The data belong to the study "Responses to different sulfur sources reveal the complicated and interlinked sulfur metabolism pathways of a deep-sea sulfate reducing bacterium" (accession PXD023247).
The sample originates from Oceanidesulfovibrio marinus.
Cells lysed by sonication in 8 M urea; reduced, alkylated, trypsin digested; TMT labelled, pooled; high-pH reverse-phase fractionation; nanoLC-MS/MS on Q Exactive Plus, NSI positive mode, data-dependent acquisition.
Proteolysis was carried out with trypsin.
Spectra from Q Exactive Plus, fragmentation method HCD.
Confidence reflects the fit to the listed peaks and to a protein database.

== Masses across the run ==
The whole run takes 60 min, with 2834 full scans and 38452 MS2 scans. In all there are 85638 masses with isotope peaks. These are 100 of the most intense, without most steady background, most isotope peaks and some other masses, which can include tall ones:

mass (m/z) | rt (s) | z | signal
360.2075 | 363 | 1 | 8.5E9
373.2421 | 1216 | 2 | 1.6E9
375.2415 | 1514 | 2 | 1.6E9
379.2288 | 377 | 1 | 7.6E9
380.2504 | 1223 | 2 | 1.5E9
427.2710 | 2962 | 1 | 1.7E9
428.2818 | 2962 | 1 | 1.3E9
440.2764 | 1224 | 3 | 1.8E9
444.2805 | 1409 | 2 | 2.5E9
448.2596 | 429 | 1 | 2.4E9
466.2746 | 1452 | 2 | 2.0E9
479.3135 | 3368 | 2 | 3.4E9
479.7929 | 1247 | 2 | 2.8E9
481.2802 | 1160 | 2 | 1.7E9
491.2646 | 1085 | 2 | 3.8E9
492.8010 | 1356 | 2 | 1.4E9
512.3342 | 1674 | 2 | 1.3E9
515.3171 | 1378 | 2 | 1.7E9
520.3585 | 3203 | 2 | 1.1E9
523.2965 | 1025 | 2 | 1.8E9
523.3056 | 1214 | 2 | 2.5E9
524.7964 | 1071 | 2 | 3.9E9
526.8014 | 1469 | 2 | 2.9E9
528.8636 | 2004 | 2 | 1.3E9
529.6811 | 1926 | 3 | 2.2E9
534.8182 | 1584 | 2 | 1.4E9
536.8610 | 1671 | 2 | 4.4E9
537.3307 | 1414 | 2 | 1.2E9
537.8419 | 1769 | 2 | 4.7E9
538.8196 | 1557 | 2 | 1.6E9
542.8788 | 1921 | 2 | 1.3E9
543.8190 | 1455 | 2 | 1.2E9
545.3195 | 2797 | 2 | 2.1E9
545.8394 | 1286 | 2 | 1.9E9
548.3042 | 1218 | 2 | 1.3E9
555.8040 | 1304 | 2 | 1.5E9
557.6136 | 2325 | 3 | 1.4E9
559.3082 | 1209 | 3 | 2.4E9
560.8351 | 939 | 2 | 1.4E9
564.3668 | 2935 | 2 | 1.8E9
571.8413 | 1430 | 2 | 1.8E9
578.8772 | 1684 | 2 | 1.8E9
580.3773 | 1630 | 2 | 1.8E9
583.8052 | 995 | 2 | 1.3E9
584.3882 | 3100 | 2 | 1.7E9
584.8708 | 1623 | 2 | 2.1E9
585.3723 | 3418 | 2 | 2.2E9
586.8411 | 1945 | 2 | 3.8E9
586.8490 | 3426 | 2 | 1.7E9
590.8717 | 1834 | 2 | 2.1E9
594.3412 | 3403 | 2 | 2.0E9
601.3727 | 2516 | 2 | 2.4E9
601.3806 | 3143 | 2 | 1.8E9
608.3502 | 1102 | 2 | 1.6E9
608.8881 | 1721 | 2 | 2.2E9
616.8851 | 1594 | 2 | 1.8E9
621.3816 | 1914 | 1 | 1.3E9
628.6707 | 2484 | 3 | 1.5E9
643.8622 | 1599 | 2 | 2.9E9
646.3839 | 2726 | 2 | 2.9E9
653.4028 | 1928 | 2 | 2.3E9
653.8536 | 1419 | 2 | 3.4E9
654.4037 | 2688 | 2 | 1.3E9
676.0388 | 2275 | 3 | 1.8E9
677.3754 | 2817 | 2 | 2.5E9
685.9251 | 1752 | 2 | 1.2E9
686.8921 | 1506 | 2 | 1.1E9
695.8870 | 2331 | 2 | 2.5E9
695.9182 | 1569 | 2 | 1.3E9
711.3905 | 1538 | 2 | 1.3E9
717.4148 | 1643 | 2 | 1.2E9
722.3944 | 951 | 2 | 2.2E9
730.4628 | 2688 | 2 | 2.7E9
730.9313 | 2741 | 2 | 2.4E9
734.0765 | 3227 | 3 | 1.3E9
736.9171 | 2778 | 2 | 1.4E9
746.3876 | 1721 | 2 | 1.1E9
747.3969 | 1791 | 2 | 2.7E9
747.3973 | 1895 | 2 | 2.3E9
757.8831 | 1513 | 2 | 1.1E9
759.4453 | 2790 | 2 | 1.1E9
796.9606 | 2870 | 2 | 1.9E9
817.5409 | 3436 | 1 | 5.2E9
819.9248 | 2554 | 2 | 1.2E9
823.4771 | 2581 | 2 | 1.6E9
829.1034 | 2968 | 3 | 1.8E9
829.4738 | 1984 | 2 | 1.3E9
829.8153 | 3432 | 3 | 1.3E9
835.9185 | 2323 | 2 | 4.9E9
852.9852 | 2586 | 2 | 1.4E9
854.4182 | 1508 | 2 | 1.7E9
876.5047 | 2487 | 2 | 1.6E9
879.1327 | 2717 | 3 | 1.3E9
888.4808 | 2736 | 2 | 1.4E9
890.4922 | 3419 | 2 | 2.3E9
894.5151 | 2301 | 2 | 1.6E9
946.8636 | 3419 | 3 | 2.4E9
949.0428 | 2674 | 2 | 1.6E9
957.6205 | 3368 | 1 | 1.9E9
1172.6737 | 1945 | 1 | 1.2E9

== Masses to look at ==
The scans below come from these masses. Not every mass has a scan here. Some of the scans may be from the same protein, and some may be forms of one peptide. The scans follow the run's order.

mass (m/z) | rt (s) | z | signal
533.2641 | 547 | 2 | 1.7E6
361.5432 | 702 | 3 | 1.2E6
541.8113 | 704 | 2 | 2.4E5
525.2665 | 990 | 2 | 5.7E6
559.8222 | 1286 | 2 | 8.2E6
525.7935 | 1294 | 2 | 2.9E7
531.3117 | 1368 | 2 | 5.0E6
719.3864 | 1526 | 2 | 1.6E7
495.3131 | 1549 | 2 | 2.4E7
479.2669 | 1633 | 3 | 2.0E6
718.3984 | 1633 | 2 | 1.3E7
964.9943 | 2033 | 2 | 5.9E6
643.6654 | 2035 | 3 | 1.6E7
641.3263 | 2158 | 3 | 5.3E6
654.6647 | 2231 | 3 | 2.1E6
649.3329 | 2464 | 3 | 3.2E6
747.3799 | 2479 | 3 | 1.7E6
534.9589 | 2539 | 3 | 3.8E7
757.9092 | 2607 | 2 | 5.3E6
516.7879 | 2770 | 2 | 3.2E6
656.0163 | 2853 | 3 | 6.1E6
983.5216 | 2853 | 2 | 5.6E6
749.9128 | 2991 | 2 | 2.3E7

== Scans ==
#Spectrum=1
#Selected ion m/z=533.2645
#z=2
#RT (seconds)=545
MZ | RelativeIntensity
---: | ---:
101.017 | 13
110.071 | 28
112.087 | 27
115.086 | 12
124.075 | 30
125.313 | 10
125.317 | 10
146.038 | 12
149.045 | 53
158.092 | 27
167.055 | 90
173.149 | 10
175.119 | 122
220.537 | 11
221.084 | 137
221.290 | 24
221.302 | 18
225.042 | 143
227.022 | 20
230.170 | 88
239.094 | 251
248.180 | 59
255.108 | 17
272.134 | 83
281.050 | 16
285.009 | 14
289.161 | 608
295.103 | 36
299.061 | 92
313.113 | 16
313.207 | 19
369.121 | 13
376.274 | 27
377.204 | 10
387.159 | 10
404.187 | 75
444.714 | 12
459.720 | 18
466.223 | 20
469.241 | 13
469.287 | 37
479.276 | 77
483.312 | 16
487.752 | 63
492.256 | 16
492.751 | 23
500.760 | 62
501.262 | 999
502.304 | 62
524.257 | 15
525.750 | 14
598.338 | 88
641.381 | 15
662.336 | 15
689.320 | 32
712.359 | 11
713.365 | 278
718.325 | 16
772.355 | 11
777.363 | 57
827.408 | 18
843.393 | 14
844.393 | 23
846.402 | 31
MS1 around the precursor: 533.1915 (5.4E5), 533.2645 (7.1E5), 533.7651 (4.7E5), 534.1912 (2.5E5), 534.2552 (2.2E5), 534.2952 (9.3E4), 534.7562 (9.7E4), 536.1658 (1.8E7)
Annotation: 175.119 [y1 +R], 289.161 [y2 +N], 404.187 [y3 +D], 689.320 [y6 +GLD], 377.204 [b1 +[TMT6plex]-M[Oxidation]], 662.336 [b4 +GLD], 777.363 [b5 +D], 158.092 [y1-NH3], 272.134 [y2-NH3], 387.159 [y3-NH3], 483.312 [b3-CH4SO], 598.338 [b4-CH4SO], 713.365 [b5-CH4SO], 827.408 [b6-CH4SO], 501.262 [precursor-CH4SO²⁺], 524.257 [precursor-H2O²⁺], 112.087 [imm(R-NH3)], 230.170 [whole tag]
Interpretation: [TMT6plex]-M[Oxidation]GLDDNR
Estimated confidence: 99%
Protein: Type I-E CRISPR-associated protein Cse2/CasB (casB, A0ABX6NBQ0)

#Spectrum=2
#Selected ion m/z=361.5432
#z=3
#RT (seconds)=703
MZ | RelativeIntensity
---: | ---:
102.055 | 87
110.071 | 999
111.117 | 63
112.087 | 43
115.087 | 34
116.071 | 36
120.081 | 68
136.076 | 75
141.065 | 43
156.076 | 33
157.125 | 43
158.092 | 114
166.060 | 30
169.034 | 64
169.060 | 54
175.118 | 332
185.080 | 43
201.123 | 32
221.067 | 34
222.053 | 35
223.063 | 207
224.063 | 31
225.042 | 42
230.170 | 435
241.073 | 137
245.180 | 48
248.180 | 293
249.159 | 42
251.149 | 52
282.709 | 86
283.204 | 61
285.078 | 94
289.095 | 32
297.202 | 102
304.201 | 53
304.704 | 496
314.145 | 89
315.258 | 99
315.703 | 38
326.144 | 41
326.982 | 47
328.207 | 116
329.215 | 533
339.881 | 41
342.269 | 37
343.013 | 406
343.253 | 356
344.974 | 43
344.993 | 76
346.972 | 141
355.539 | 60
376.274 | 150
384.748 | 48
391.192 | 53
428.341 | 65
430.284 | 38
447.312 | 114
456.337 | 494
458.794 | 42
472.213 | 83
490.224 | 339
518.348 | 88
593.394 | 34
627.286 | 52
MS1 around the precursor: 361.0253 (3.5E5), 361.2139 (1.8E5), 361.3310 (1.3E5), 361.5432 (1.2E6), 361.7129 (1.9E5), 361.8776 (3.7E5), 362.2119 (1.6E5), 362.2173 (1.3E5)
Annotation: 175.118 [y1 +R], 490.224 [y4 +EGE], 627.286 [y5 +H], 314.145 [y5²⁺], 343.253 [b1 +[TMT6plex]-I], 456.337 [b2 +I], 593.394 [b3 +H], 297.202 [b3²⁺], 158.092 [y1-NH3], 472.213 [y4-H2O], 315.258 [a1], 428.341 [a2], 355.539 [precursor-H2O³⁺], 102.055 [imm(E)], 110.071 [imm(H)], 112.087 [imm(R-NH3)], 230.170 [whole tag]
Interpretation: [TMT6plex]-IIHEGER
Estimated confidence: 90%
Protein: histidine kinase (E8L03_00475, A0ABX6NCF4)

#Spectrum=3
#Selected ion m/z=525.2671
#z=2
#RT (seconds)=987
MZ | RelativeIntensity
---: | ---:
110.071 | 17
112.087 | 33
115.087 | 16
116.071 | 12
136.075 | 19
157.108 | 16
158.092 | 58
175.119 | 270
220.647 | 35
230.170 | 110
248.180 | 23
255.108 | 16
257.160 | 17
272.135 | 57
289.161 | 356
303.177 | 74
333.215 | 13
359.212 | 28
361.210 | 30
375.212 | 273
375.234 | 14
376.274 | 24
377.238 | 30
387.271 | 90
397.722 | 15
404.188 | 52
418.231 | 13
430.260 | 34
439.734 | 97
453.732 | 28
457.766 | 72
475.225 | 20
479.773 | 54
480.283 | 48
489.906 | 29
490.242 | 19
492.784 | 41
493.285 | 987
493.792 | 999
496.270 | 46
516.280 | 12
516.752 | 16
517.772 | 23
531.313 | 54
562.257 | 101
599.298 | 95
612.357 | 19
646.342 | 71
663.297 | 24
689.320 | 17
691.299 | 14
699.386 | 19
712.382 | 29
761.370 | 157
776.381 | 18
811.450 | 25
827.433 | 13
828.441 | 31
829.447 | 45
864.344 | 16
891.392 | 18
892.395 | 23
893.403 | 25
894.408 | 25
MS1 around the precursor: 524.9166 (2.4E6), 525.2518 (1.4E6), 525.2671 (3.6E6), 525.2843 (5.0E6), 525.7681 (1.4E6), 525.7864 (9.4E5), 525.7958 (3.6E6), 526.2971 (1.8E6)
Relative to scan 1, the neutral mass is about 15.99 Da lighter. Recurring here: that scan's y1, y2, y3 and y6. Moved by the same mass: scan 1's b1 to 361.210, b4 to 646.342, b5 to 761.370.
Annotation: 175.119 [y1 +R], 289.161 [y2 +N], 404.188 [y3 +D], 689.320 [y6 +GLD], 361.210 [b1 +[TMT6plex]-M], 418.231 [b2 +G], 531.313 [b3 +L], 646.342 [b4 +D], 761.370 [b5 +D], 157.108 [y1-H2O], 158.092 [y1-NH3], 272.135 [y2-NH3], 333.215 [a1], 516.752 [precursor-NH3²⁺], 112.087 [imm(R-NH3)], 230.170 [whole tag]
Interpretation: [TMT6plex]-MGLDDNR
Estimated confidence: 99%
Protein: Type I-E CRISPR-associated protein Cse2/CasB (casB, A0ABX6NBQ0)

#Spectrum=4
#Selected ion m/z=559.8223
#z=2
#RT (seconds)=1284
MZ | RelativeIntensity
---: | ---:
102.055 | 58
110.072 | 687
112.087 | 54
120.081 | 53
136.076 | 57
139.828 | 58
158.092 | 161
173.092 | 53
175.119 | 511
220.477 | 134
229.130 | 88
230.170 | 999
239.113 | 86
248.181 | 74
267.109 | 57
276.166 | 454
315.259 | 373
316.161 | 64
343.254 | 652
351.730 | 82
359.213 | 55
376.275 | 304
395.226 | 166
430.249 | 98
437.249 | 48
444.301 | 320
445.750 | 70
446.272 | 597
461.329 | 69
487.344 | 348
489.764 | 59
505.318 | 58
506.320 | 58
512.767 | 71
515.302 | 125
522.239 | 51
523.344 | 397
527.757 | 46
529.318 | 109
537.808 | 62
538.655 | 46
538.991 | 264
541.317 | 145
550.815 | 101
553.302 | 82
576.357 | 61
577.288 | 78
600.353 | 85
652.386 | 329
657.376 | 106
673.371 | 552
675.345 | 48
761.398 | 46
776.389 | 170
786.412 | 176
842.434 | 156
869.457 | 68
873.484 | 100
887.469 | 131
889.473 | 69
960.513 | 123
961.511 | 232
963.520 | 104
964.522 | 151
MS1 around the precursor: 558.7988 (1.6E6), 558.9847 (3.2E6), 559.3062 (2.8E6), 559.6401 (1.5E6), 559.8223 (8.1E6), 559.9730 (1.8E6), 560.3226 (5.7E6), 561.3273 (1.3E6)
Annotation: 175.119 [y1 +R], 446.272 [y4 +LSA], 675.345 [y7 +GGD], 776.389 [y8 +T], 343.254 [b1 +[TMT6plex]-L], 444.301 [b2 +T], 673.371 [b5 +GGD], 873.484 [b7 +LS], 158.092 [y1-NH3], 229.130 [y2-NH3], 316.161 [y3-NH3], 315.259 [a1], 550.815 [precursor-H2O²⁺], 112.087 [imm(R-NH3)], 230.170 [whole tag]
Interpretation: [TMT6plex]-LTGGDLSAR
Estimated confidence: 70%
Protein: histidine kinase (E8L03_00475, A0ABX6NCF4), if the peptide is right
Probable co-eluting peptide: [TMT6plex]-EAVAGETHEFK[TMT6plex]/3 at m/z 559.31, with 376.275 [y1], 430.249 [b2], 523.344 [y2], 529.318 [b3], 600.353 [b4], 652.386 [y3], 657.376 [b5], 887.469 [b7]

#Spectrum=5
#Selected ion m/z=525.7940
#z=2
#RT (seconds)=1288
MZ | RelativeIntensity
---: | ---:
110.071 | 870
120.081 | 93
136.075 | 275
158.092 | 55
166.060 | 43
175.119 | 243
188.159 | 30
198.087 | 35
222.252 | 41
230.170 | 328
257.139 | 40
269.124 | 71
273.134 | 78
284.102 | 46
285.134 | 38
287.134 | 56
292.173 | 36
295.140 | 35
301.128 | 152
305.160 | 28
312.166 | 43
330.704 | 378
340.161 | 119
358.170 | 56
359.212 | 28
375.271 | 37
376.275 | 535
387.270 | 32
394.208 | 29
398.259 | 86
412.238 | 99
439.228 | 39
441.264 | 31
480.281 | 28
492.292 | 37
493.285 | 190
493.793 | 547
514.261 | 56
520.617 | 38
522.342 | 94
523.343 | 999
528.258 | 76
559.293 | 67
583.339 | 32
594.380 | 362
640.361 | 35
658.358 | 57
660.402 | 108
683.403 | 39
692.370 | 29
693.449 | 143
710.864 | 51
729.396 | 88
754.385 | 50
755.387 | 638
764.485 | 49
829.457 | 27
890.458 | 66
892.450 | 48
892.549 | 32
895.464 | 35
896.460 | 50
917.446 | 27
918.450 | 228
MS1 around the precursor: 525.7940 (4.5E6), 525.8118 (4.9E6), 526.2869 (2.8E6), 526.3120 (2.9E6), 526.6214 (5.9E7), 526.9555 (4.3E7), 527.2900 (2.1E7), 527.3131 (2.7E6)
Annotation: 175.119 [y1 +R], 492.292 [y4 +VAF], 692.370 [y6 +AE], 359.212 [b1 +[TMT6plex]-E], 559.293 [b3 +AE], 658.358 [b4 +V], 729.396 [b5 +A], 158.092 [y1-NH3], 305.160 [y2-NH3], 412.238 [b2-H2O], 120.081 [imm(F)], 230.170 [whole tag]
Interpretation: [TMT6plex]-EAEVAFR
Estimated confidence: 65%
Protein: Peptidase M48 domain-containing protein (E8L03_04555, A0ABX6ND26), if the peptide is right

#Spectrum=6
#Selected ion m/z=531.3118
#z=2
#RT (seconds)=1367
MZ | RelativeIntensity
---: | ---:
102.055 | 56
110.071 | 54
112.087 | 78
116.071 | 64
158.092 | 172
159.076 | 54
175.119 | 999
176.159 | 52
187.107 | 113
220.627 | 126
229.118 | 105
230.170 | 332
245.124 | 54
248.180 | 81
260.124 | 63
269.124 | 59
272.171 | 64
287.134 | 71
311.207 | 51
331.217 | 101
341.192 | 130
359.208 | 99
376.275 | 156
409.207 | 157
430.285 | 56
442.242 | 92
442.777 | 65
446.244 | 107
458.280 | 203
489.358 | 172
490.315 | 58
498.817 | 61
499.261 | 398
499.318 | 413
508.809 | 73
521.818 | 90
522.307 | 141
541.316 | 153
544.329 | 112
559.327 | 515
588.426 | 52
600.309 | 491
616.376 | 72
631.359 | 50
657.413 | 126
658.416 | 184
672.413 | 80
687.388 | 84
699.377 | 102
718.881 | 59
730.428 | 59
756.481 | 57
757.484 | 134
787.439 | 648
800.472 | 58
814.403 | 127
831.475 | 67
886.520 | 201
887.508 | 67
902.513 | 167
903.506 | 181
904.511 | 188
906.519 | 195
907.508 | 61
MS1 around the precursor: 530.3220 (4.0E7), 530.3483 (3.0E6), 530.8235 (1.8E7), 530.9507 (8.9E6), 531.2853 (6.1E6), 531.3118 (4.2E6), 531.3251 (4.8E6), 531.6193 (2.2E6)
Annotation: 175.119 [y1 +R], 616.376 [y6], 331.217 [b1 +[TMT6plex]-T], 446.244 [b2 +D], 559.327 [b3 +I], 687.388 [b5 +AG], 800.472 [b6 +L], 887.508 [b7 +S], 158.092 [y1-NH3], 245.124 [y2-NH3], 541.316 [b3-H2O], 522.307 [precursor-H2O²⁺], 112.087 [imm(R-NH3)], 230.170 [whole tag]
Interpretation: [TMT6plex]-TDIAGLSR
Estimated confidence: 75%
Protein: histidine kinase (E8L03_00475, A0ABX6NCF4), if the peptide is right

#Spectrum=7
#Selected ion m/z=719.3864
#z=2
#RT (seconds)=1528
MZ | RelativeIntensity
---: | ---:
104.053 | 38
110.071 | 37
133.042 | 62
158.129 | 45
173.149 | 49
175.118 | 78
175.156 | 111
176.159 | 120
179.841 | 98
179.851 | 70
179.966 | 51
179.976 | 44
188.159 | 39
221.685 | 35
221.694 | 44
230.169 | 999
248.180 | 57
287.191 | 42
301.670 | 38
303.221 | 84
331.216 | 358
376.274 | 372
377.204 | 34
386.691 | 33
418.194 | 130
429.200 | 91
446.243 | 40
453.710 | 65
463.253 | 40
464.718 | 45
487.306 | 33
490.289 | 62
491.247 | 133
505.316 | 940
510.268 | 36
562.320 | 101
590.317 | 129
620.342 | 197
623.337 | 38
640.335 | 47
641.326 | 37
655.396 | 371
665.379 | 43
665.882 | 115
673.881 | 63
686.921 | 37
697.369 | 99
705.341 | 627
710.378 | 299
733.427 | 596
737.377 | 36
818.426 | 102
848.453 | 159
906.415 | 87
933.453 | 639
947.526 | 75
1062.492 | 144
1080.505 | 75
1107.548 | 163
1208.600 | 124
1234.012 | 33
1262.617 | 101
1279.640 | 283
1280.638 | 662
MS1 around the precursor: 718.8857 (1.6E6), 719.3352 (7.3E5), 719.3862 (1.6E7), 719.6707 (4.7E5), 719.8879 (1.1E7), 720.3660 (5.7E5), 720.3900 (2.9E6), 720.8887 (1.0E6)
Annotation: 376.274 [y1 +K[TMT6plex]], 505.316 [y2 +E], 620.342 [y3 +D], 733.427 [y4 +L], 848.453 [y5 +D], 947.526 [y6 +V], 1107.548 [y7 +C[Carbamidomethyl]], 331.216 [b1 +[TMT6plex]-T], 491.247 [b2 +C[Carbamidomethyl]], 590.317 [b3 +V], 705.341 [b4 +D], 818.426 [b5 +L], 933.453 [b6 +D], 1062.492 [b7 +E], 487.306 [y2-H2O], 303.221 [a1], 463.253 [a2], 562.320 [a3], 710.378 [precursor-H2O²⁺], 133.042 [imm(C(cam))], 230.169 [whole tag]
Interpretation: [TMT6plex]-TC[Carbamidomethyl]VDLDEK[TMT6plex]
Estimated confidence: 99%
Protein: NADH-quinone oxidoreductase subunit C (DQK91_08935, A0A6P1ZKU9)

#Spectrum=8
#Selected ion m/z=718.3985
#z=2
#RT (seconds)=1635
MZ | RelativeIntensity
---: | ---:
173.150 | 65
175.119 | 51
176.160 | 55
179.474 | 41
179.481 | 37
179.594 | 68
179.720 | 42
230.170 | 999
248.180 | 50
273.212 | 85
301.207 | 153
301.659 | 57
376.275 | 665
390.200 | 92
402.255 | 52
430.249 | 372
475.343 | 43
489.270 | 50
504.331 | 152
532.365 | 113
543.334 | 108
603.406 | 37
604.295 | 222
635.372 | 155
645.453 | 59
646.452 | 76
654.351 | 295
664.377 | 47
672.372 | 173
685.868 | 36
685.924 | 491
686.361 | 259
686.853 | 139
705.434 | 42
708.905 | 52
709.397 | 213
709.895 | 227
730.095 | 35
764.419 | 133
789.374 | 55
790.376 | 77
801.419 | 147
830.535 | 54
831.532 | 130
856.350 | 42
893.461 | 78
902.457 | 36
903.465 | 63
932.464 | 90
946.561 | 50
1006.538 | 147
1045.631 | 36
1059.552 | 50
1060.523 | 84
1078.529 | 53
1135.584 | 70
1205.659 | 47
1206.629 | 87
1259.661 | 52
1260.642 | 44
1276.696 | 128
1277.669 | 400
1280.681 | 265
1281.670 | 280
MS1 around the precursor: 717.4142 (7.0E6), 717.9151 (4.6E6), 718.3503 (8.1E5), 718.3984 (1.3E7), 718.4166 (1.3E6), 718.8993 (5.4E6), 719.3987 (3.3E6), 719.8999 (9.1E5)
Annotation: 376.275 [y1 +K[TMT6plex]], 504.331 [y2 +Q], 635.372 [y3 +M], 764.419 [y4 +E], 893.461 [y5 +E], 1006.538 [y6 +L], 1135.584 [y7 +E], 301.207 [b1 +[TMT6plex]-A], 430.249 [b2 +E], 543.334 [b3 +L], 672.372 [b4 +E], 801.419 [b5 +E], 932.464 [b6 +M], 1060.523 [b7 +Q], 273.212 [a1], 402.255 [a2], 709.397 [precursor-H2O²⁺], 230.170 [whole tag], 709.895 [precursor-H2O²⁺+i]
Interpretation: [TMT6plex]-AELEEMQK[TMT6plex]
Estimated confidence: 99%
Protein: Peptidase M48 domain-containing protein (E8L03_04555, A0ABX6ND26)
Probable co-eluting peptide: [TMT6plex]-C[Carbamidomethyl]VDNAIGVK[TMT6plex]/2 at m/z 717.41, with 475.343 [y2], 489.270 [b2], 532.365 [y3], 604.295 [b3], 645.453 [y4], 789.374 [b5], 902.457 [b6]

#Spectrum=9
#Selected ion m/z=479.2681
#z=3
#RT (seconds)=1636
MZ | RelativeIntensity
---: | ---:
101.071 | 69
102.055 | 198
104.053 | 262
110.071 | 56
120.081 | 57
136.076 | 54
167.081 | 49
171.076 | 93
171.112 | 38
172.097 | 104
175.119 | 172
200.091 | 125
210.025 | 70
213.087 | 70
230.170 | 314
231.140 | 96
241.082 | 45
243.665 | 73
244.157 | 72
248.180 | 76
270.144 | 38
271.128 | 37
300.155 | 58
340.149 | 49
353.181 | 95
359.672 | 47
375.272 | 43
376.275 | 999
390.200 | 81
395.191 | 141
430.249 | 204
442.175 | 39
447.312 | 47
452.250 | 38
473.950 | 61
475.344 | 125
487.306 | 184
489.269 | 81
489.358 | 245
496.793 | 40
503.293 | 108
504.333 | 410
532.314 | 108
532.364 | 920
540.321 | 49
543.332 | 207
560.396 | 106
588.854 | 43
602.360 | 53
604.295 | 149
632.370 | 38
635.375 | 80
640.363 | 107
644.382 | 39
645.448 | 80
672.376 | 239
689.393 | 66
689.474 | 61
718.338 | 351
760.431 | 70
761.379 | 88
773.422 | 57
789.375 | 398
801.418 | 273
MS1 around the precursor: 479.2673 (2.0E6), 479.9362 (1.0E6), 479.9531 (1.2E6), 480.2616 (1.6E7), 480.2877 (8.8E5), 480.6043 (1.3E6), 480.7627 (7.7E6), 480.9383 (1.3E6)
Same neutral mass as scan 8, at another charge and at about the same time. The peaks in common include scan 8's b2, b3, b4, b5, y1, y2 and y3.
Annotation: 376.275 [y1 +K[TMT6plex]], 504.333 [y2 +Q], 635.375 [y3 +M], 430.249 [b2 +[TMT6plex]-AE], 543.332 [b3 +L], 672.376 [b4 +E], 801.418 [b5 +E], 487.306 [y2-NH3], 244.157 [y2-NH3²⁺], 644.382 [a4], 773.422 [a5], 101.071 [imm(Q)], 102.055 [imm(E)], 104.053 [imm(M)], 230.170 [whole tag]
Interpretation: [TMT6plex]-AELEEMQK[TMT6plex]
Estimated confidence: 99%
Protein: Peptidase M48 domain-containing protein (E8L03_04555, A0ABX6ND26)
Probable co-eluting peptide: [TMT6plex]-C[Carbamidomethyl]VDNAIGVK[TMT6plex]/3 at m/z 478.61, with 475.344 [y2], 489.269 [b2], 532.364 [y3], 604.295 [b3], 645.448 [y4], 718.338 [b4], 789.375 [b5]

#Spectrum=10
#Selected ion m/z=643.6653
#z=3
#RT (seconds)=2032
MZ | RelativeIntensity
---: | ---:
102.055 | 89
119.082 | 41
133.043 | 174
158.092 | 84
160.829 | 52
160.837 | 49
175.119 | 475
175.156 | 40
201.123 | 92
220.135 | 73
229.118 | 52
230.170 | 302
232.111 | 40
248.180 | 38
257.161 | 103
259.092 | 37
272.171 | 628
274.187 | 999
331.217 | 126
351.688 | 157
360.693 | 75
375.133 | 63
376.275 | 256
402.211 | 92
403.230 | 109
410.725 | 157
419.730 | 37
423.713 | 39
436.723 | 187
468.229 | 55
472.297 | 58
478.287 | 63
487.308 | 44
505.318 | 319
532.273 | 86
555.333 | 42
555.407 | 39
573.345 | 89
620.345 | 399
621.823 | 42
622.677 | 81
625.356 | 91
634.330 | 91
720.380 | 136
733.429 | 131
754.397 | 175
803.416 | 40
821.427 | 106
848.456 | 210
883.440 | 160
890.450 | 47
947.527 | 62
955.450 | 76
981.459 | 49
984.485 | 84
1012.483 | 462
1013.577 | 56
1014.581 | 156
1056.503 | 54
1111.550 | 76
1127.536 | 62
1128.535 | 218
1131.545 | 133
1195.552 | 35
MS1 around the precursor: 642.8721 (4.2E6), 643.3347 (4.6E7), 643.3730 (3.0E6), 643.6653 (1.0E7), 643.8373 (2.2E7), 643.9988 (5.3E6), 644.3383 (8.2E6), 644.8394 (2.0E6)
Annotation: 376.275 [y1 +K[TMT6plex]], 505.318 [y2 +E], 620.345 [y3 +D], 733.429 [y4 +L], 848.456 [y5 +D], 947.527 [y6 +V], 472.297 [b2 +[TMT6plex]-LE], 573.345 [b3 +T], 720.380 [b4 +M[Oxidation]], 821.427 [b5 +T], 981.459 [b6 +C[Carbamidomethyl]], 1195.552 [b8 +VD], 487.308 [y2-H2O], 555.333 [b3-H2O], 803.416 [b5-H2O], 375.133 [internal C[Carbamidomethyl]VD], 102.055 [imm(E)], 133.043 [imm(C(cam))], 230.170 [whole tag]
Interpretation: [TMT6plex]-LETM[Oxidation]TC[Carbamidomethyl]VDLDEK[TMT6plex] picked at isotope +1
Estimated confidence: 99%
Protein: NADH-quinone oxidoreductase subunit C (DQK91_08935, A0A6P1ZKU9)

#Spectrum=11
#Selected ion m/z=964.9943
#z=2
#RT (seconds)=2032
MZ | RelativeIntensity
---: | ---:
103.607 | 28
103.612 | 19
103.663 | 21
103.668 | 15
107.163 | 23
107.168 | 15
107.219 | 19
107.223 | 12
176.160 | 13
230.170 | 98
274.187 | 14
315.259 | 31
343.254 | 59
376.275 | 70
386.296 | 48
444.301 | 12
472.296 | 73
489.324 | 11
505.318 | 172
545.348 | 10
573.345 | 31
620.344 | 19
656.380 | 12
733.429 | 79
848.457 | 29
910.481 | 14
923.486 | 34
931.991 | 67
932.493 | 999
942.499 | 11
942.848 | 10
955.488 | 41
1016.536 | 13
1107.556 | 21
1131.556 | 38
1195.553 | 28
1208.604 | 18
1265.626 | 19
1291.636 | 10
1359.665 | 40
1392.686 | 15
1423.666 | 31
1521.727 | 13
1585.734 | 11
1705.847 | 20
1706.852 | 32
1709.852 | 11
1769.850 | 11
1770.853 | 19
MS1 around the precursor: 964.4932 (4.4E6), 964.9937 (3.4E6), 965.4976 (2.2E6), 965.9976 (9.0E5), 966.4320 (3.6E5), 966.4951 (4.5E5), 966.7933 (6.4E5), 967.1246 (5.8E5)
Annotation: 376.275 [y1 +K[TMT6plex]], 505.318 [y2 +E], 620.344 [y3 +D], 733.429 [y4 +L], 848.457 [y5 +D], 1107.556 [y7 +C[Carbamidomethyl]V], 1208.604 [y8 +T], 1585.734 [y11 +ETM[Oxidation]], 343.254 [b1 +[TMT6plex]-L], 472.296 [b2 +E], 573.345 [b3 +T], 1195.553 [b8], 1423.666 [b10 +LD], 1291.636 [y9-CH4SO], 1392.686 [y10-CH4SO], 1521.727 [y11-CH4SO], 656.380 [b4-CH4SO], 1131.556 [b8-CH4SO], 1359.665 [b10-CH4SO], 315.259 [a1], 444.301 [a2], 545.348 [a3], 932.493 [precursor-CH4SO²⁺], 955.488 [precursor-H2O²⁺], 230.170 [whole tag]
Interpretation: [TMT6plex]-LETM[Oxidation]TC[Carbamidomethyl]VDLDEK[TMT6plex] picked at isotope +1
Estimated confidence: 99%
Protein: NADH-quinone oxidoreductase subunit C (DQK91_08935, A0A6P1ZKU9)

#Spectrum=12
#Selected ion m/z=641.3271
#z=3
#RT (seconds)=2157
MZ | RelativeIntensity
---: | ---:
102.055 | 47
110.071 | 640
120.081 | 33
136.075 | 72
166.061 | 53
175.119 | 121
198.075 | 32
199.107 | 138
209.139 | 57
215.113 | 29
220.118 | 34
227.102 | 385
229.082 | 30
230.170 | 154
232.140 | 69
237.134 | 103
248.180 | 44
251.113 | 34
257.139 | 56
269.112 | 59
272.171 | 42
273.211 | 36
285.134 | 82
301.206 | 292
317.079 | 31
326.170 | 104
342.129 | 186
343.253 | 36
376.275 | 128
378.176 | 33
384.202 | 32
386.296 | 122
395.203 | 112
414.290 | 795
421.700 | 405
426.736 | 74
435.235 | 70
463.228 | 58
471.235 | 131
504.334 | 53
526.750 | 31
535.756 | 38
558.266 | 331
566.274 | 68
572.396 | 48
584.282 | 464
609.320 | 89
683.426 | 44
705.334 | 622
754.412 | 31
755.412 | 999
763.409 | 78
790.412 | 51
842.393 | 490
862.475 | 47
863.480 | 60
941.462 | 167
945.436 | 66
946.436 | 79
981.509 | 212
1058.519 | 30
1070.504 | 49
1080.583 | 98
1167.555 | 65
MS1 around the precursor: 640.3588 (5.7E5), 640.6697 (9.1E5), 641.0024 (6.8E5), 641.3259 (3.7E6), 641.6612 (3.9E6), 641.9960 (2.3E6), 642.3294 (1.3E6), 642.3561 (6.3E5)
Annotation: 175.119 [y1 +R], 232.140 [y2 +G], 395.203 [y3 +Y], 558.266 [y4 +Y], 705.334 [y5 +F], 842.393 [y6 +H], 421.700 [y6²⁺], 941.462 [y7 +V], 471.235 [y7²⁺], 1070.504 [y8 +E], 535.756 [y8²⁺], 1167.555 [y9 +P], 584.282 [y9²⁺], 301.206 [b1 +[TMT6plex]-A], 414.290 [b2 +I], 755.412 [b5 +PED], 981.509 [b7 +PE], 1080.583 [b8 +V], 609.320 [b9²⁺ +H], 215.113 [y2-NH3], 378.176 [y3-NH3], 526.750 [y8-H2O²⁺], 273.211 [a1], 386.296 [a2], 199.107 [internal PE-CO], 209.139 [internal VH-CO], 227.102 [internal PE], 237.134 [internal VH], 257.139 [internal HF-CO], 285.134 [internal HF], 326.170 [internal PEV], 342.129 [internal PED], 384.202 [internal VHF], 463.228 [internal PEVH], 102.055 [imm(E)], 110.071 [imm(H)], 120.081 [imm(F)], 136.075 [imm(Y)], 230.170 [whole tag]
Interpretation: [TMT6plex]-AIPEDPEVHFYYGR
Estimated confidence: 99%
Protein: Peptidase M48 domain-containing protein (E8L03_04555, A0ABX6ND26)

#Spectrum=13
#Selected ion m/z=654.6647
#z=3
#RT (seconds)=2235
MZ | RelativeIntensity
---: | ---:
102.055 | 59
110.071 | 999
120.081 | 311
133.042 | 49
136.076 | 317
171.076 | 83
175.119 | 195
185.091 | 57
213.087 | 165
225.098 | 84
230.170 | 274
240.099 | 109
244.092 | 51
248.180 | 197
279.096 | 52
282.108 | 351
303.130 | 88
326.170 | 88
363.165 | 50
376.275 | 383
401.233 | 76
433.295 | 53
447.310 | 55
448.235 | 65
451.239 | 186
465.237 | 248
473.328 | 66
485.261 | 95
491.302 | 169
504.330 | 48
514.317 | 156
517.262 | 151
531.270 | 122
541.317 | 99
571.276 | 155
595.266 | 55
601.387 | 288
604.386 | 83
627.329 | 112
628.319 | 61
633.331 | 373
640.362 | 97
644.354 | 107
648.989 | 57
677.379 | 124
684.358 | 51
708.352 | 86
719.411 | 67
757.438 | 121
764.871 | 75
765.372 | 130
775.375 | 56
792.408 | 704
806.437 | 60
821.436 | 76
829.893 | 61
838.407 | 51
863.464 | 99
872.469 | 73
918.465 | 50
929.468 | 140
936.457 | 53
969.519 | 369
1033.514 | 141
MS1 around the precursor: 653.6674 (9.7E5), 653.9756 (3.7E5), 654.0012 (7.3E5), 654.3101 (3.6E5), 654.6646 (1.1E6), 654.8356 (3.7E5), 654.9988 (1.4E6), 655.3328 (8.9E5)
Annotation: 175.119 [y1 +R], 448.235 [y3 +LC[Carbamidomethyl]], 595.266 [y4 +M[Oxidation]], 708.352 [y5 +L], 821.436 [y6 +L], 936.457 [y7 +D], 1033.514 [y8 +P], 517.262 [y8²⁺], 838.407 [y13²⁺], 401.233 [b2 +[TMT6plex]-GN], 514.317 [b3 +I], 677.379 [b4 +Y], 792.408 [b5 +D], 929.468 [b6 +H], 465.237 [b6²⁺], 571.276 [b8²⁺ +PD], 684.358 [b10²⁺ +LL], 531.270 [y4-CH4SO], 644.354 [y5-CH4SO], 757.438 [y6-CH4SO], 872.469 [y7-CH4SO], 969.519 [y8-CH4SO], 485.261 [y8-CH4SO²⁺], 829.893 [y13-NH3²⁺], 775.375 [b5-NH3], 633.331 [precursor-CH4SO³⁺], 648.989 [precursor-NH3³⁺], 185.091 [internal PD-CO], 213.087 [internal PD], 279.096 [internal YD], 326.170 [internal PDL], 110.071 [imm(H)], 133.042 [imm(C(cam))], 136.076 [imm(Y)], 230.170 [whole tag]
Interpretation: [TMT6plex]-GNIYDHPDLLM[Oxidation]LC[Carbamidomethyl]R
Estimated confidence: 99%
Protein: Radical SAM protein (DQK91_18280, A0A6P1ZBI0)

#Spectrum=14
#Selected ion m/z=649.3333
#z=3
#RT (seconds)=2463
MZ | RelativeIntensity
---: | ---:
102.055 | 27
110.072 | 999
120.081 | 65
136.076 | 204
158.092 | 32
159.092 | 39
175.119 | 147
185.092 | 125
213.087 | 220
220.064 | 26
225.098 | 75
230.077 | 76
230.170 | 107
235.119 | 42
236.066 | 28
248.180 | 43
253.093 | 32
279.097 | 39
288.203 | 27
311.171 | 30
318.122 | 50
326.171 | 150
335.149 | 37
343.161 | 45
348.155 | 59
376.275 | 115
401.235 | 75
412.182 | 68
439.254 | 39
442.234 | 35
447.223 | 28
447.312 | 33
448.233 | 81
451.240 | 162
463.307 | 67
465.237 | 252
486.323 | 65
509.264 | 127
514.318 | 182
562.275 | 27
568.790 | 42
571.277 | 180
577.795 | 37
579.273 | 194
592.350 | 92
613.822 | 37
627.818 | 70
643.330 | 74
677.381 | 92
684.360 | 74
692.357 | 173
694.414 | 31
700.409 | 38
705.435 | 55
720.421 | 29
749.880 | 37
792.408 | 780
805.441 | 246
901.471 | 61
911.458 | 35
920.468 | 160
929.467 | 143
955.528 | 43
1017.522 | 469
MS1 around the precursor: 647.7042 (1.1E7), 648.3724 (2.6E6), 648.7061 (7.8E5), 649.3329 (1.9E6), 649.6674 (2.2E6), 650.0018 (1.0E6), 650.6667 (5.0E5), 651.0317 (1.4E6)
Compared with scan 13, the neutral mass is about 15.99 Da lighter. Shared peaks include scan 13's b4, b5, b6, b6²⁺, b8²⁺, b10²⁺, y1 and y3. Shifted by that mass: scan 13's y4 to 579.273, y5 to 692.357, y6 to 805.441, y7 to 920.468, y8 to 1017.522.
Annotation: 175.119 [y1 +R], 335.149 [y2 +C[Carbamidomethyl]], 448.233 [y3 +L], 579.273 [y4 +M], 692.357 [y5 +L], 805.441 [y6 +L], 920.468 [y7 +D], 1017.522 [y8 +P], 509.264 [y8²⁺], 577.795 [y9²⁺ +H], 401.235 [b2 +[TMT6plex]-GN], 514.318 [b3 +I], 677.381 [b4 +Y], 792.408 [b5 +D], 929.467 [b6 +H], 465.237 [b6²⁺], 571.277 [b8²⁺ +PD], 627.818 [b9²⁺ +L], 684.360 [b10²⁺ +L], 749.880 [b11²⁺ +M], 158.092 [y1-NH3], 318.122 [y2-NH3], 568.790 [y9-H2O²⁺], 911.458 [b6-H2O], 562.275 [b8-H2O²⁺], 486.323 [a3], 901.471 [a6], 643.330 [precursor-H2O³⁺], 185.092 [internal PD-CO], 213.087 [internal PD], 225.098 [internal DH-CO], 235.119 [internal HP], 253.093 [internal DH], 279.097 [internal YD], 326.171 [internal PDL], 439.254 [internal PDLL], 110.072 [imm(H)], 136.076 [imm(Y)], 230.170 [whole tag]
Interpretation: [TMT6plex]-GNIYDHPDLLMLC[Carbamidomethyl]R
Estimated confidence: 99%
Protein: Radical SAM protein (DQK91_18280, A0A6P1ZBI0)

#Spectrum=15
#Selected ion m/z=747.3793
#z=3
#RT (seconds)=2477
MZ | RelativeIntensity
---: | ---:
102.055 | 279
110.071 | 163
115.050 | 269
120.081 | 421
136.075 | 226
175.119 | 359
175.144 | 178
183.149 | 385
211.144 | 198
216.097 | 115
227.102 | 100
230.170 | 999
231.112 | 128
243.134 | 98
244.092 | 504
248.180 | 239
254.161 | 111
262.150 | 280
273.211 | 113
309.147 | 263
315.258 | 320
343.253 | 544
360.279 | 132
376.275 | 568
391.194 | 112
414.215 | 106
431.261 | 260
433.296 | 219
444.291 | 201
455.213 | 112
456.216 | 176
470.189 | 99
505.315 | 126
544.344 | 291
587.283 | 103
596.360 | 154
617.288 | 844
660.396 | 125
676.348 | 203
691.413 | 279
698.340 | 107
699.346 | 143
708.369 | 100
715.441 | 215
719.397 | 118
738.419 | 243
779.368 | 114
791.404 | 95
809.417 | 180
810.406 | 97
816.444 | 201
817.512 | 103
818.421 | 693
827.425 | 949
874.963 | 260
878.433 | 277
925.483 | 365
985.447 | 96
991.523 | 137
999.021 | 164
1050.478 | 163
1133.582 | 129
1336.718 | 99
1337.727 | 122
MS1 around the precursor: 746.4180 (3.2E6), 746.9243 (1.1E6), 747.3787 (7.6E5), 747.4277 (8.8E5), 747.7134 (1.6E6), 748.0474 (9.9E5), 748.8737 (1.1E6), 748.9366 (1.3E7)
Annotation: 175.119 [y1 +R], 262.150 [y2 +S], 391.194 [y3 +E], 617.288 [y5 +PE], 309.147 [y5²⁺], 827.425 [y7 +PL], 414.215 [y7²⁺], 818.421 [y14²⁺], 874.963 [y15²⁺ +L], 999.021 [y17²⁺ +FT], 115.050 [b2 +GG], 244.092 [b3 +E], 809.417 [y7-H2O], 810.406 [y7-NH3], 587.283 [b6-H2O], 698.340 [b13-H2O²⁺], 216.097 [a3], 455.213 [internal PDEL], 708.369 [internal PRPDEL], 102.055 [imm(E)], 120.081 [imm(F)]
Interpretation: GGEFTLPRPDELTPLPEESR
Estimated confidence: 90%
Protein: Radical SAM protein (DQK91_18280, A0A6P1ZBI0)

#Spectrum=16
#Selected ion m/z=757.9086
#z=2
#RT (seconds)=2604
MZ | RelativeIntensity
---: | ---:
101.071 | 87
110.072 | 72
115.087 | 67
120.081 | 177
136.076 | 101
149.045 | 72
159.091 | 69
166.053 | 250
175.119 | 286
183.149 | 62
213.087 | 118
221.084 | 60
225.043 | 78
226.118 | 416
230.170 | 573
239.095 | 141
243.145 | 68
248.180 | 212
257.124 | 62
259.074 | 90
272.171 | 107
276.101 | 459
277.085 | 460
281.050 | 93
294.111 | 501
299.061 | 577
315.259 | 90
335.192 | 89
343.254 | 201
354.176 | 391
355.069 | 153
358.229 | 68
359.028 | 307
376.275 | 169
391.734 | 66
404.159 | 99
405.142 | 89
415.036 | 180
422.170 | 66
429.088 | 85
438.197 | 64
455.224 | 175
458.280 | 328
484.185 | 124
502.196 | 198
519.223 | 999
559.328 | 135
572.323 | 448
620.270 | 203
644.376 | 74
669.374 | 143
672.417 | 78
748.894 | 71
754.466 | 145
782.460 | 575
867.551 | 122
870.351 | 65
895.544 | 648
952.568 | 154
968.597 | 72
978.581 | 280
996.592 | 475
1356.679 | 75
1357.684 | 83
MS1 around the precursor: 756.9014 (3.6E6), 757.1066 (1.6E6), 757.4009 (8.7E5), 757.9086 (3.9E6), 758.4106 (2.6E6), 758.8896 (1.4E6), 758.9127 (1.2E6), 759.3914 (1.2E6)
Annotation: 166.053 [y1 +M[Oxidation]], 294.111 [y2 +Q], 422.170 [y3 +Q], 519.223 [y4 +P], 620.270 [y5 +T], 343.254 [b1 +[TMT6plex]-L], 458.280 [b2 +D], 572.323 [b3 +N], 669.374 [b4 +P], 782.460 [b5 +L], 895.544 [b6 +L], 996.592 [b7 +T], 276.101 [y2-H2O], 277.085 [y2-NH3], 404.159 [y3-H2O], 405.142 [y3-NH3], 455.224 [y4-CH4SO], 502.196 [y4-NH3], 978.581 [b7-H2O], 315.259 [a1], 754.466 [a5], 867.551 [a6], 968.597 [a7], 226.118 [internal PQ], 257.124 [internal QQ], 354.176 [internal PQQ], 101.071 [imm(Q)], 230.170 [whole tag]
Interpretation: [TMT6plex]-LDNPLLTPQQM[Oxidation]
Estimated confidence: 99%
Protein: Bifunctional NAD(P)H-hydrate repair enzyme (nnrE, A0ABX6NKW3)

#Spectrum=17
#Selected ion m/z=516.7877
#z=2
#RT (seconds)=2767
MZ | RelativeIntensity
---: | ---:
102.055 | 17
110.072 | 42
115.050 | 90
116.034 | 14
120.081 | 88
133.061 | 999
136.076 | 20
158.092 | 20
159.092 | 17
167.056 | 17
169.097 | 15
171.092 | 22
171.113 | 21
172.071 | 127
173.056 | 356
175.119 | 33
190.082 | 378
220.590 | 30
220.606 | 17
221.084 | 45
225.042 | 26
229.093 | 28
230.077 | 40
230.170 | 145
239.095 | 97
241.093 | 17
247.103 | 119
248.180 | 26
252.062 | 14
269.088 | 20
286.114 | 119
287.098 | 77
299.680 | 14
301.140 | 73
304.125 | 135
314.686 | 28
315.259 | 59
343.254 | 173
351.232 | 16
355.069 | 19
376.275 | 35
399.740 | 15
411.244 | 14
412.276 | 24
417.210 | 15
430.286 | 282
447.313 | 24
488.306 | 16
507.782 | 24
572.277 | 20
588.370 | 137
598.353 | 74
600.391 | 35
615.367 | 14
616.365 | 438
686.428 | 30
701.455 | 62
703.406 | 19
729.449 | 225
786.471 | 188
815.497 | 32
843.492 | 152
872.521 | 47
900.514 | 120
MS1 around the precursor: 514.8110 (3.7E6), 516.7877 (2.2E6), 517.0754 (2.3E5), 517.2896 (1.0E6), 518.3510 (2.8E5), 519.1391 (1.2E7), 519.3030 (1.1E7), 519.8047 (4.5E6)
Annotation: 133.061 [y1 +N], 190.082 [y2 +G], 247.103 [y3 +G], 304.125 [y4 +G], 417.210 [y5 +L], 343.254 [b1 +[TMT6plex]-L], 430.286 [b2 +S], 616.365 [b3 +W], 729.449 [b4 +L], 786.471 [b5 +G], 843.492 [b6 +G], 900.514 [b7 +G], 115.050 [y1-H2O], 116.034 [y1-NH3], 172.071 [y2-H2O], 173.056 [y2-NH3], 229.093 [y3-H2O], 230.077 [y3-NH3], 286.114 [y4-H2O], 287.098 [y4-NH3], 412.276 [b2-H2O], 598.353 [b3-H2O], 315.259 [a1], 588.370 [a3], 701.455 [a4], 815.497 [a6], 872.521 [a7], 507.782 [precursor-H2O²⁺], 171.113 [internal LG], 159.092 [imm(W)], 230.170 [whole tag]
Interpretation: [TMT6plex]-LSWLGGGN
Estimated confidence: 99%
Protein: Peptidase M48 domain-containing protein (E8L03_04555, A0ABX6ND26)

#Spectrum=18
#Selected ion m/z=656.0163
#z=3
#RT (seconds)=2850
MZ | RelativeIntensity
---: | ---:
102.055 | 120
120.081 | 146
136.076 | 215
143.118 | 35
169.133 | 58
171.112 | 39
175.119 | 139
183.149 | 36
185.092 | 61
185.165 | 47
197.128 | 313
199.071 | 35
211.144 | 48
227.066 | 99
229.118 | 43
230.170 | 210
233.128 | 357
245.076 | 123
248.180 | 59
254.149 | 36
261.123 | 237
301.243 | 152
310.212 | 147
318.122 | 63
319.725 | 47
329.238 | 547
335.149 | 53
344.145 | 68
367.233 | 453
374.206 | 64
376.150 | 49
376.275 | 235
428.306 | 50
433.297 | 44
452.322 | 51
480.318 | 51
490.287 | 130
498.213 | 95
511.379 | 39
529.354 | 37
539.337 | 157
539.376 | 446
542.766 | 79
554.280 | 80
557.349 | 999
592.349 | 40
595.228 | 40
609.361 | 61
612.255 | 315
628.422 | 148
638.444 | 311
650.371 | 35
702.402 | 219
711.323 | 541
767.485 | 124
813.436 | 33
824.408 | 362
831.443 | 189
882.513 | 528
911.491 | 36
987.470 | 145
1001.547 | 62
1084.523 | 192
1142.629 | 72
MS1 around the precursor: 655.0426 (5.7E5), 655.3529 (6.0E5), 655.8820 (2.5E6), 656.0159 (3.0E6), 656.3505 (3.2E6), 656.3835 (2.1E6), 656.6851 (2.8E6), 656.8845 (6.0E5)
Annotation: 175.119 [y1 +R], 335.149 [y2 +C[Carbamidomethyl]], 498.213 [y3 +Y], 612.255 [y4 +N], 711.323 [y5 +V], 824.408 [y6 +I], 987.470 [y7 +Y], 1084.523 [y8 +P], 542.766 [y8²⁺], 329.238 [b1 +[TMT6plex]-V], 539.376 [b3 +PL], 638.444 [b4 +V], 767.485 [b5 +E], 882.513 [b6 +D], 1142.629 [b8 +PY], 318.122 [y2-NH3], 595.228 [y4-NH3], 301.243 [a1], 511.379 [a3], 183.149 [internal PL-CO], 211.144 [internal PL], 227.066 [internal ED-H2O], 229.118 [internal VE], 233.128 [internal PY-CO], 245.076 [internal ED], 261.123 [internal PY], 310.212 [internal PLV], 344.145 [internal VED], 374.206 [internal PYI], 376.150 [internal DPY], 554.280 [internal PLVED], 102.055 [imm(E)], 136.076 [imm(Y)], 230.170 [whole tag]
Interpretation: [TMT6plex]-VPLVEDPYIVNYC[Carbamidomethyl]R
Estimated confidence: 99%
Protein: Peptidase M48 domain-containing protein (E8L03_04555, A0ABX6ND26)

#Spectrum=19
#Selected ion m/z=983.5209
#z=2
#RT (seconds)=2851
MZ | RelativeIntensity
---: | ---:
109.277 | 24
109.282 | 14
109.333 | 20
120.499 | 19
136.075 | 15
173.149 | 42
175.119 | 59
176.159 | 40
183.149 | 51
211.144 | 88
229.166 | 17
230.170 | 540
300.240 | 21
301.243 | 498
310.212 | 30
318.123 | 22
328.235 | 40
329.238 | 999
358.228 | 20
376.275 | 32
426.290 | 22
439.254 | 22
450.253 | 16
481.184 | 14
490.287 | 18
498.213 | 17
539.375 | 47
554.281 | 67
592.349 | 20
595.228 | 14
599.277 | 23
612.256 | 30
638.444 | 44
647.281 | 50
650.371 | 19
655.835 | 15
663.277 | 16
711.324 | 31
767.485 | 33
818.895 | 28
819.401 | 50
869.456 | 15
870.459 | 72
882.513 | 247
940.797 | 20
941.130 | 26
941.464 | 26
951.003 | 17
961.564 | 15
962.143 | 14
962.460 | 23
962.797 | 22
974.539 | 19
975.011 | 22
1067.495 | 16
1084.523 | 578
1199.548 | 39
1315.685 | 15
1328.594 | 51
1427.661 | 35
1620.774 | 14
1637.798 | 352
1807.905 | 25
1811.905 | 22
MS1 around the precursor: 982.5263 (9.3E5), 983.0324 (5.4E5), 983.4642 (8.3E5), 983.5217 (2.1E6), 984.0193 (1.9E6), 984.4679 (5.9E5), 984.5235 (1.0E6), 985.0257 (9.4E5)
Same neutral mass as scan 18, at another charge and at about the same time. Recurring here: scan 18's b4, b5, b6, y1, y3, y4, y5 and y8.
Annotation: 175.119 [y1 +R], 498.213 [y3 +YC[Carbamidomethyl]], 612.256 [y4 +N], 711.324 [y5 +V], 1084.523 [y8 +PYI], 1199.548 [y9 +D], 1328.594 [y10 +E], 1427.661 [y11 +V], 1637.798 [y13 +PL], 819.401 [y13²⁺], 329.238 [b1 +[TMT6plex]-V], 426.290 [b2 +P], 539.375 [b3 +L], 638.444 [b4 +V], 767.485 [b5 +E], 882.513 [b6 +D], 318.123 [y2-NH3], 481.184 [y3-NH3], 595.228 [y4-NH3], 1067.495 [y8-NH3], 1620.774 [y13-NH3], 301.243 [a1], 975.011 [precursor-NH3²⁺], 183.149 [internal PL-CO], 211.144 [internal PL], 310.212 [internal PLV], 439.254 [internal PLVE], 554.281 [internal PLVED], 136.075 [imm(Y)], 230.170 [whole tag]
Interpretation: [TMT6plex]-VPLVEDPYIVNYC[Carbamidomethyl]R
Estimated confidence: 99%
Protein: Peptidase M48 domain-containing protein (E8L03_04555, A0ABX6ND26)

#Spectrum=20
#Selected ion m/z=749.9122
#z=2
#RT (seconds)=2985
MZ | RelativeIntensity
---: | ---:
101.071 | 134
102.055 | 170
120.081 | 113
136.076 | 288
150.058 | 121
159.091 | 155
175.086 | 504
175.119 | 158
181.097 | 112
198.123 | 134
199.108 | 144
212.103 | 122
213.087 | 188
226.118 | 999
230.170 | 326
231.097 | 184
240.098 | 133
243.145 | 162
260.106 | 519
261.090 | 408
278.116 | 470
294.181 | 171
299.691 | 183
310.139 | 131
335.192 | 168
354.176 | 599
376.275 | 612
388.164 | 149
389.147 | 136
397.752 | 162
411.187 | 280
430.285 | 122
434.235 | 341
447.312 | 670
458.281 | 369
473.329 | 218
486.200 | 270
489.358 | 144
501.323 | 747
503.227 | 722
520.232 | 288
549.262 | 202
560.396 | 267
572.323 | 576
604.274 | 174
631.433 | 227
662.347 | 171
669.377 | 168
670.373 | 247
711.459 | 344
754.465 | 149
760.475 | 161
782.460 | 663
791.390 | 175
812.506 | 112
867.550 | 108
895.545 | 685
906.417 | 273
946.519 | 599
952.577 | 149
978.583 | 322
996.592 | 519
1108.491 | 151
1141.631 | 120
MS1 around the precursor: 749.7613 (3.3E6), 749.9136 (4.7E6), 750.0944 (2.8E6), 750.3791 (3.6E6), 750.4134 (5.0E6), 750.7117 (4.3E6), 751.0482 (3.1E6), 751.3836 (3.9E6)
Relative to scan 16, this peptide measures about 15.99 Da lighter. Recurring here: scan 16's b2, b3, b4, b5, b6 and b7. Moved by the same mass: scan 16's y1 to 150.058, y2 to 278.116, y4 to 503.227, y5 to 604.274.
Annotation: 150.058 [y1 +M], 278.116 [y2 +Q], 503.227 [y4 +PQ], 604.274 [y5 +T], 458.281 [b2 +[TMT6plex]-LD], 572.323 [b3 +N], 669.377 [b4 +P], 782.460 [b5 +L], 895.545 [b6 +L], 996.592 [b7 +T], 260.106 [y2-H2O], 261.090 [y2-NH3], 388.164 [y3-H2O], 389.147 [y3-NH3], 486.200 [y4-NH3], 978.583 [b7-H2O], 430.285 [a2], 754.465 [a5], 867.550 [a6], 354.176 [internal PQQ], 101.071 [imm(Q)], 230.170 [whole tag]
Interpretation: [TMT6plex]-LDNPLLTPQQM
Estimated confidence: 99%
Protein: Bifunctional NAD(P)H-hydrate repair enzyme (nnrE, A0ABX6NKW3)

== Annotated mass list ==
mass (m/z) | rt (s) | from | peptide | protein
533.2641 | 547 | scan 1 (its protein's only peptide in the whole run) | [TMT6plex]-M[Oxidation]GLDDNR | casB (rests on one peptide)
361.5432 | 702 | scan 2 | [TMT6plex]-IIHEGER | histidine kinase (A0ABX6NCF4)
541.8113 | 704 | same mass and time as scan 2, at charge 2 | [TMT6plex]-IIHEGER | histidine kinase (A0ABX6NCF4)
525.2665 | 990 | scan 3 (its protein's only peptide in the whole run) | [TMT6plex]-MGLDDNR | casB (rests on one peptide)
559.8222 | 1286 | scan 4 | [TMT6plex]-LTGGDLSAR (uncertain) | histidine kinase (A0ABX6NCF4), if the peptide is right
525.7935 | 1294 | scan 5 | [TMT6plex]-EAEVAFR (uncertain) | Peptidase M48 domain-containing protein (A0ABX6ND26), if the peptide is right
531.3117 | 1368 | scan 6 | [TMT6plex]-TDIAGLSR (uncertain) | histidine kinase (A0ABX6NCF4), if the peptide is right
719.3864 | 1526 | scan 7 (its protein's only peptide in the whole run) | [TMT6plex]-TC[Carbamidomethyl]VDLDEK[TMT6plex] | NADH-quinone oxidoreductase subunit C (A0A6P1ZKU9) (rests on one peptide)
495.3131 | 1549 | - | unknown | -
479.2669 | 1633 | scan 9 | [TMT6plex]-AELEEMQK[TMT6plex] | Peptidase M48 domain-containing protein (A0ABX6ND26)
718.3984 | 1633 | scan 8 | [TMT6plex]-AELEEMQK[TMT6plex] | Peptidase M48 domain-containing protein (A0ABX6ND26)
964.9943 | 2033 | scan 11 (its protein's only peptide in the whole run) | [TMT6plex]-LETM[Oxidation]TC[Carbamidomethyl]VDLDEK[TMT6plex] picked at isotope +1 | NADH-quinone oxidoreductase subunit C (A0A6P1ZKU9) (rests on one peptide)
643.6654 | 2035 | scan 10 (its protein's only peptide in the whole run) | [TMT6plex]-LETM[Oxidation]TC[Carbamidomethyl]VDLDEK[TMT6plex] picked at isotope +1 | NADH-quinone oxidoreductase subunit C (A0A6P1ZKU9) (rests on one peptide)
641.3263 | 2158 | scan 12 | [TMT6plex]-AIPEDPEVHFYYGR | Peptidase M48 domain-containing protein (A0ABX6ND26)
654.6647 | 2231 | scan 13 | [TMT6plex]-GNIYDHPDLLM[Oxidation]LC[Carbamidomethyl]R | Radical SAM protein (A0A6P1ZBI0)
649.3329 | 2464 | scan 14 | [TMT6plex]-GNIYDHPDLLMLC[Carbamidomethyl]R | Radical SAM protein (A0A6P1ZBI0)
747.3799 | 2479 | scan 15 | GGEFTLPRPDELTPLPEESR | Radical SAM protein (A0A6P1ZBI0)
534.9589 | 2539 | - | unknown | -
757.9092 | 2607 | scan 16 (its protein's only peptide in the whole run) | [TMT6plex]-LDNPLLTPQQM[Oxidation] | nnrE (rests on one peptide)
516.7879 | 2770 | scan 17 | [TMT6plex]-LSWLGGGN | Peptidase M48 domain-containing protein (A0ABX6ND26)
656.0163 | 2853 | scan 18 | [TMT6plex]-VPLVEDPYIVNYC[Carbamidomethyl]R | Peptidase M48 domain-containing protein (A0ABX6ND26)
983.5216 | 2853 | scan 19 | [TMT6plex]-VPLVEDPYIVNYC[Carbamidomethyl]R | Peptidase M48 domain-containing protein (A0ABX6ND26)
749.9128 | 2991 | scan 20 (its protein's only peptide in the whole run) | [TMT6plex]-LDNPLLTPQQM | nnrE (rests on one peptide)

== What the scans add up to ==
- Scans 7, 10 and 11: 2 peptides of NADH-quinone oxidoreductase subunit C (DQK91_08935, A0A6P1ZKU9). These scans cover residues 29-40 of its 124 residues.
- Scans 8, 9, 12, 17, 18 and 19: 4 peptides of Peptidase M48 domain-containing protein (E8L03_04555, A0ABX6ND26). These scans cover residues 59-72, 224-231, 397-410 and 456-463 of its 473 residues. Scan 5 may belong here too.
- Scans 13, 14 and 15: 2 peptides of Radical SAM protein (DQK91_18280, A0A6P1ZBI0). These scans cover residues 17-30 and 32-51 of its 454 residues.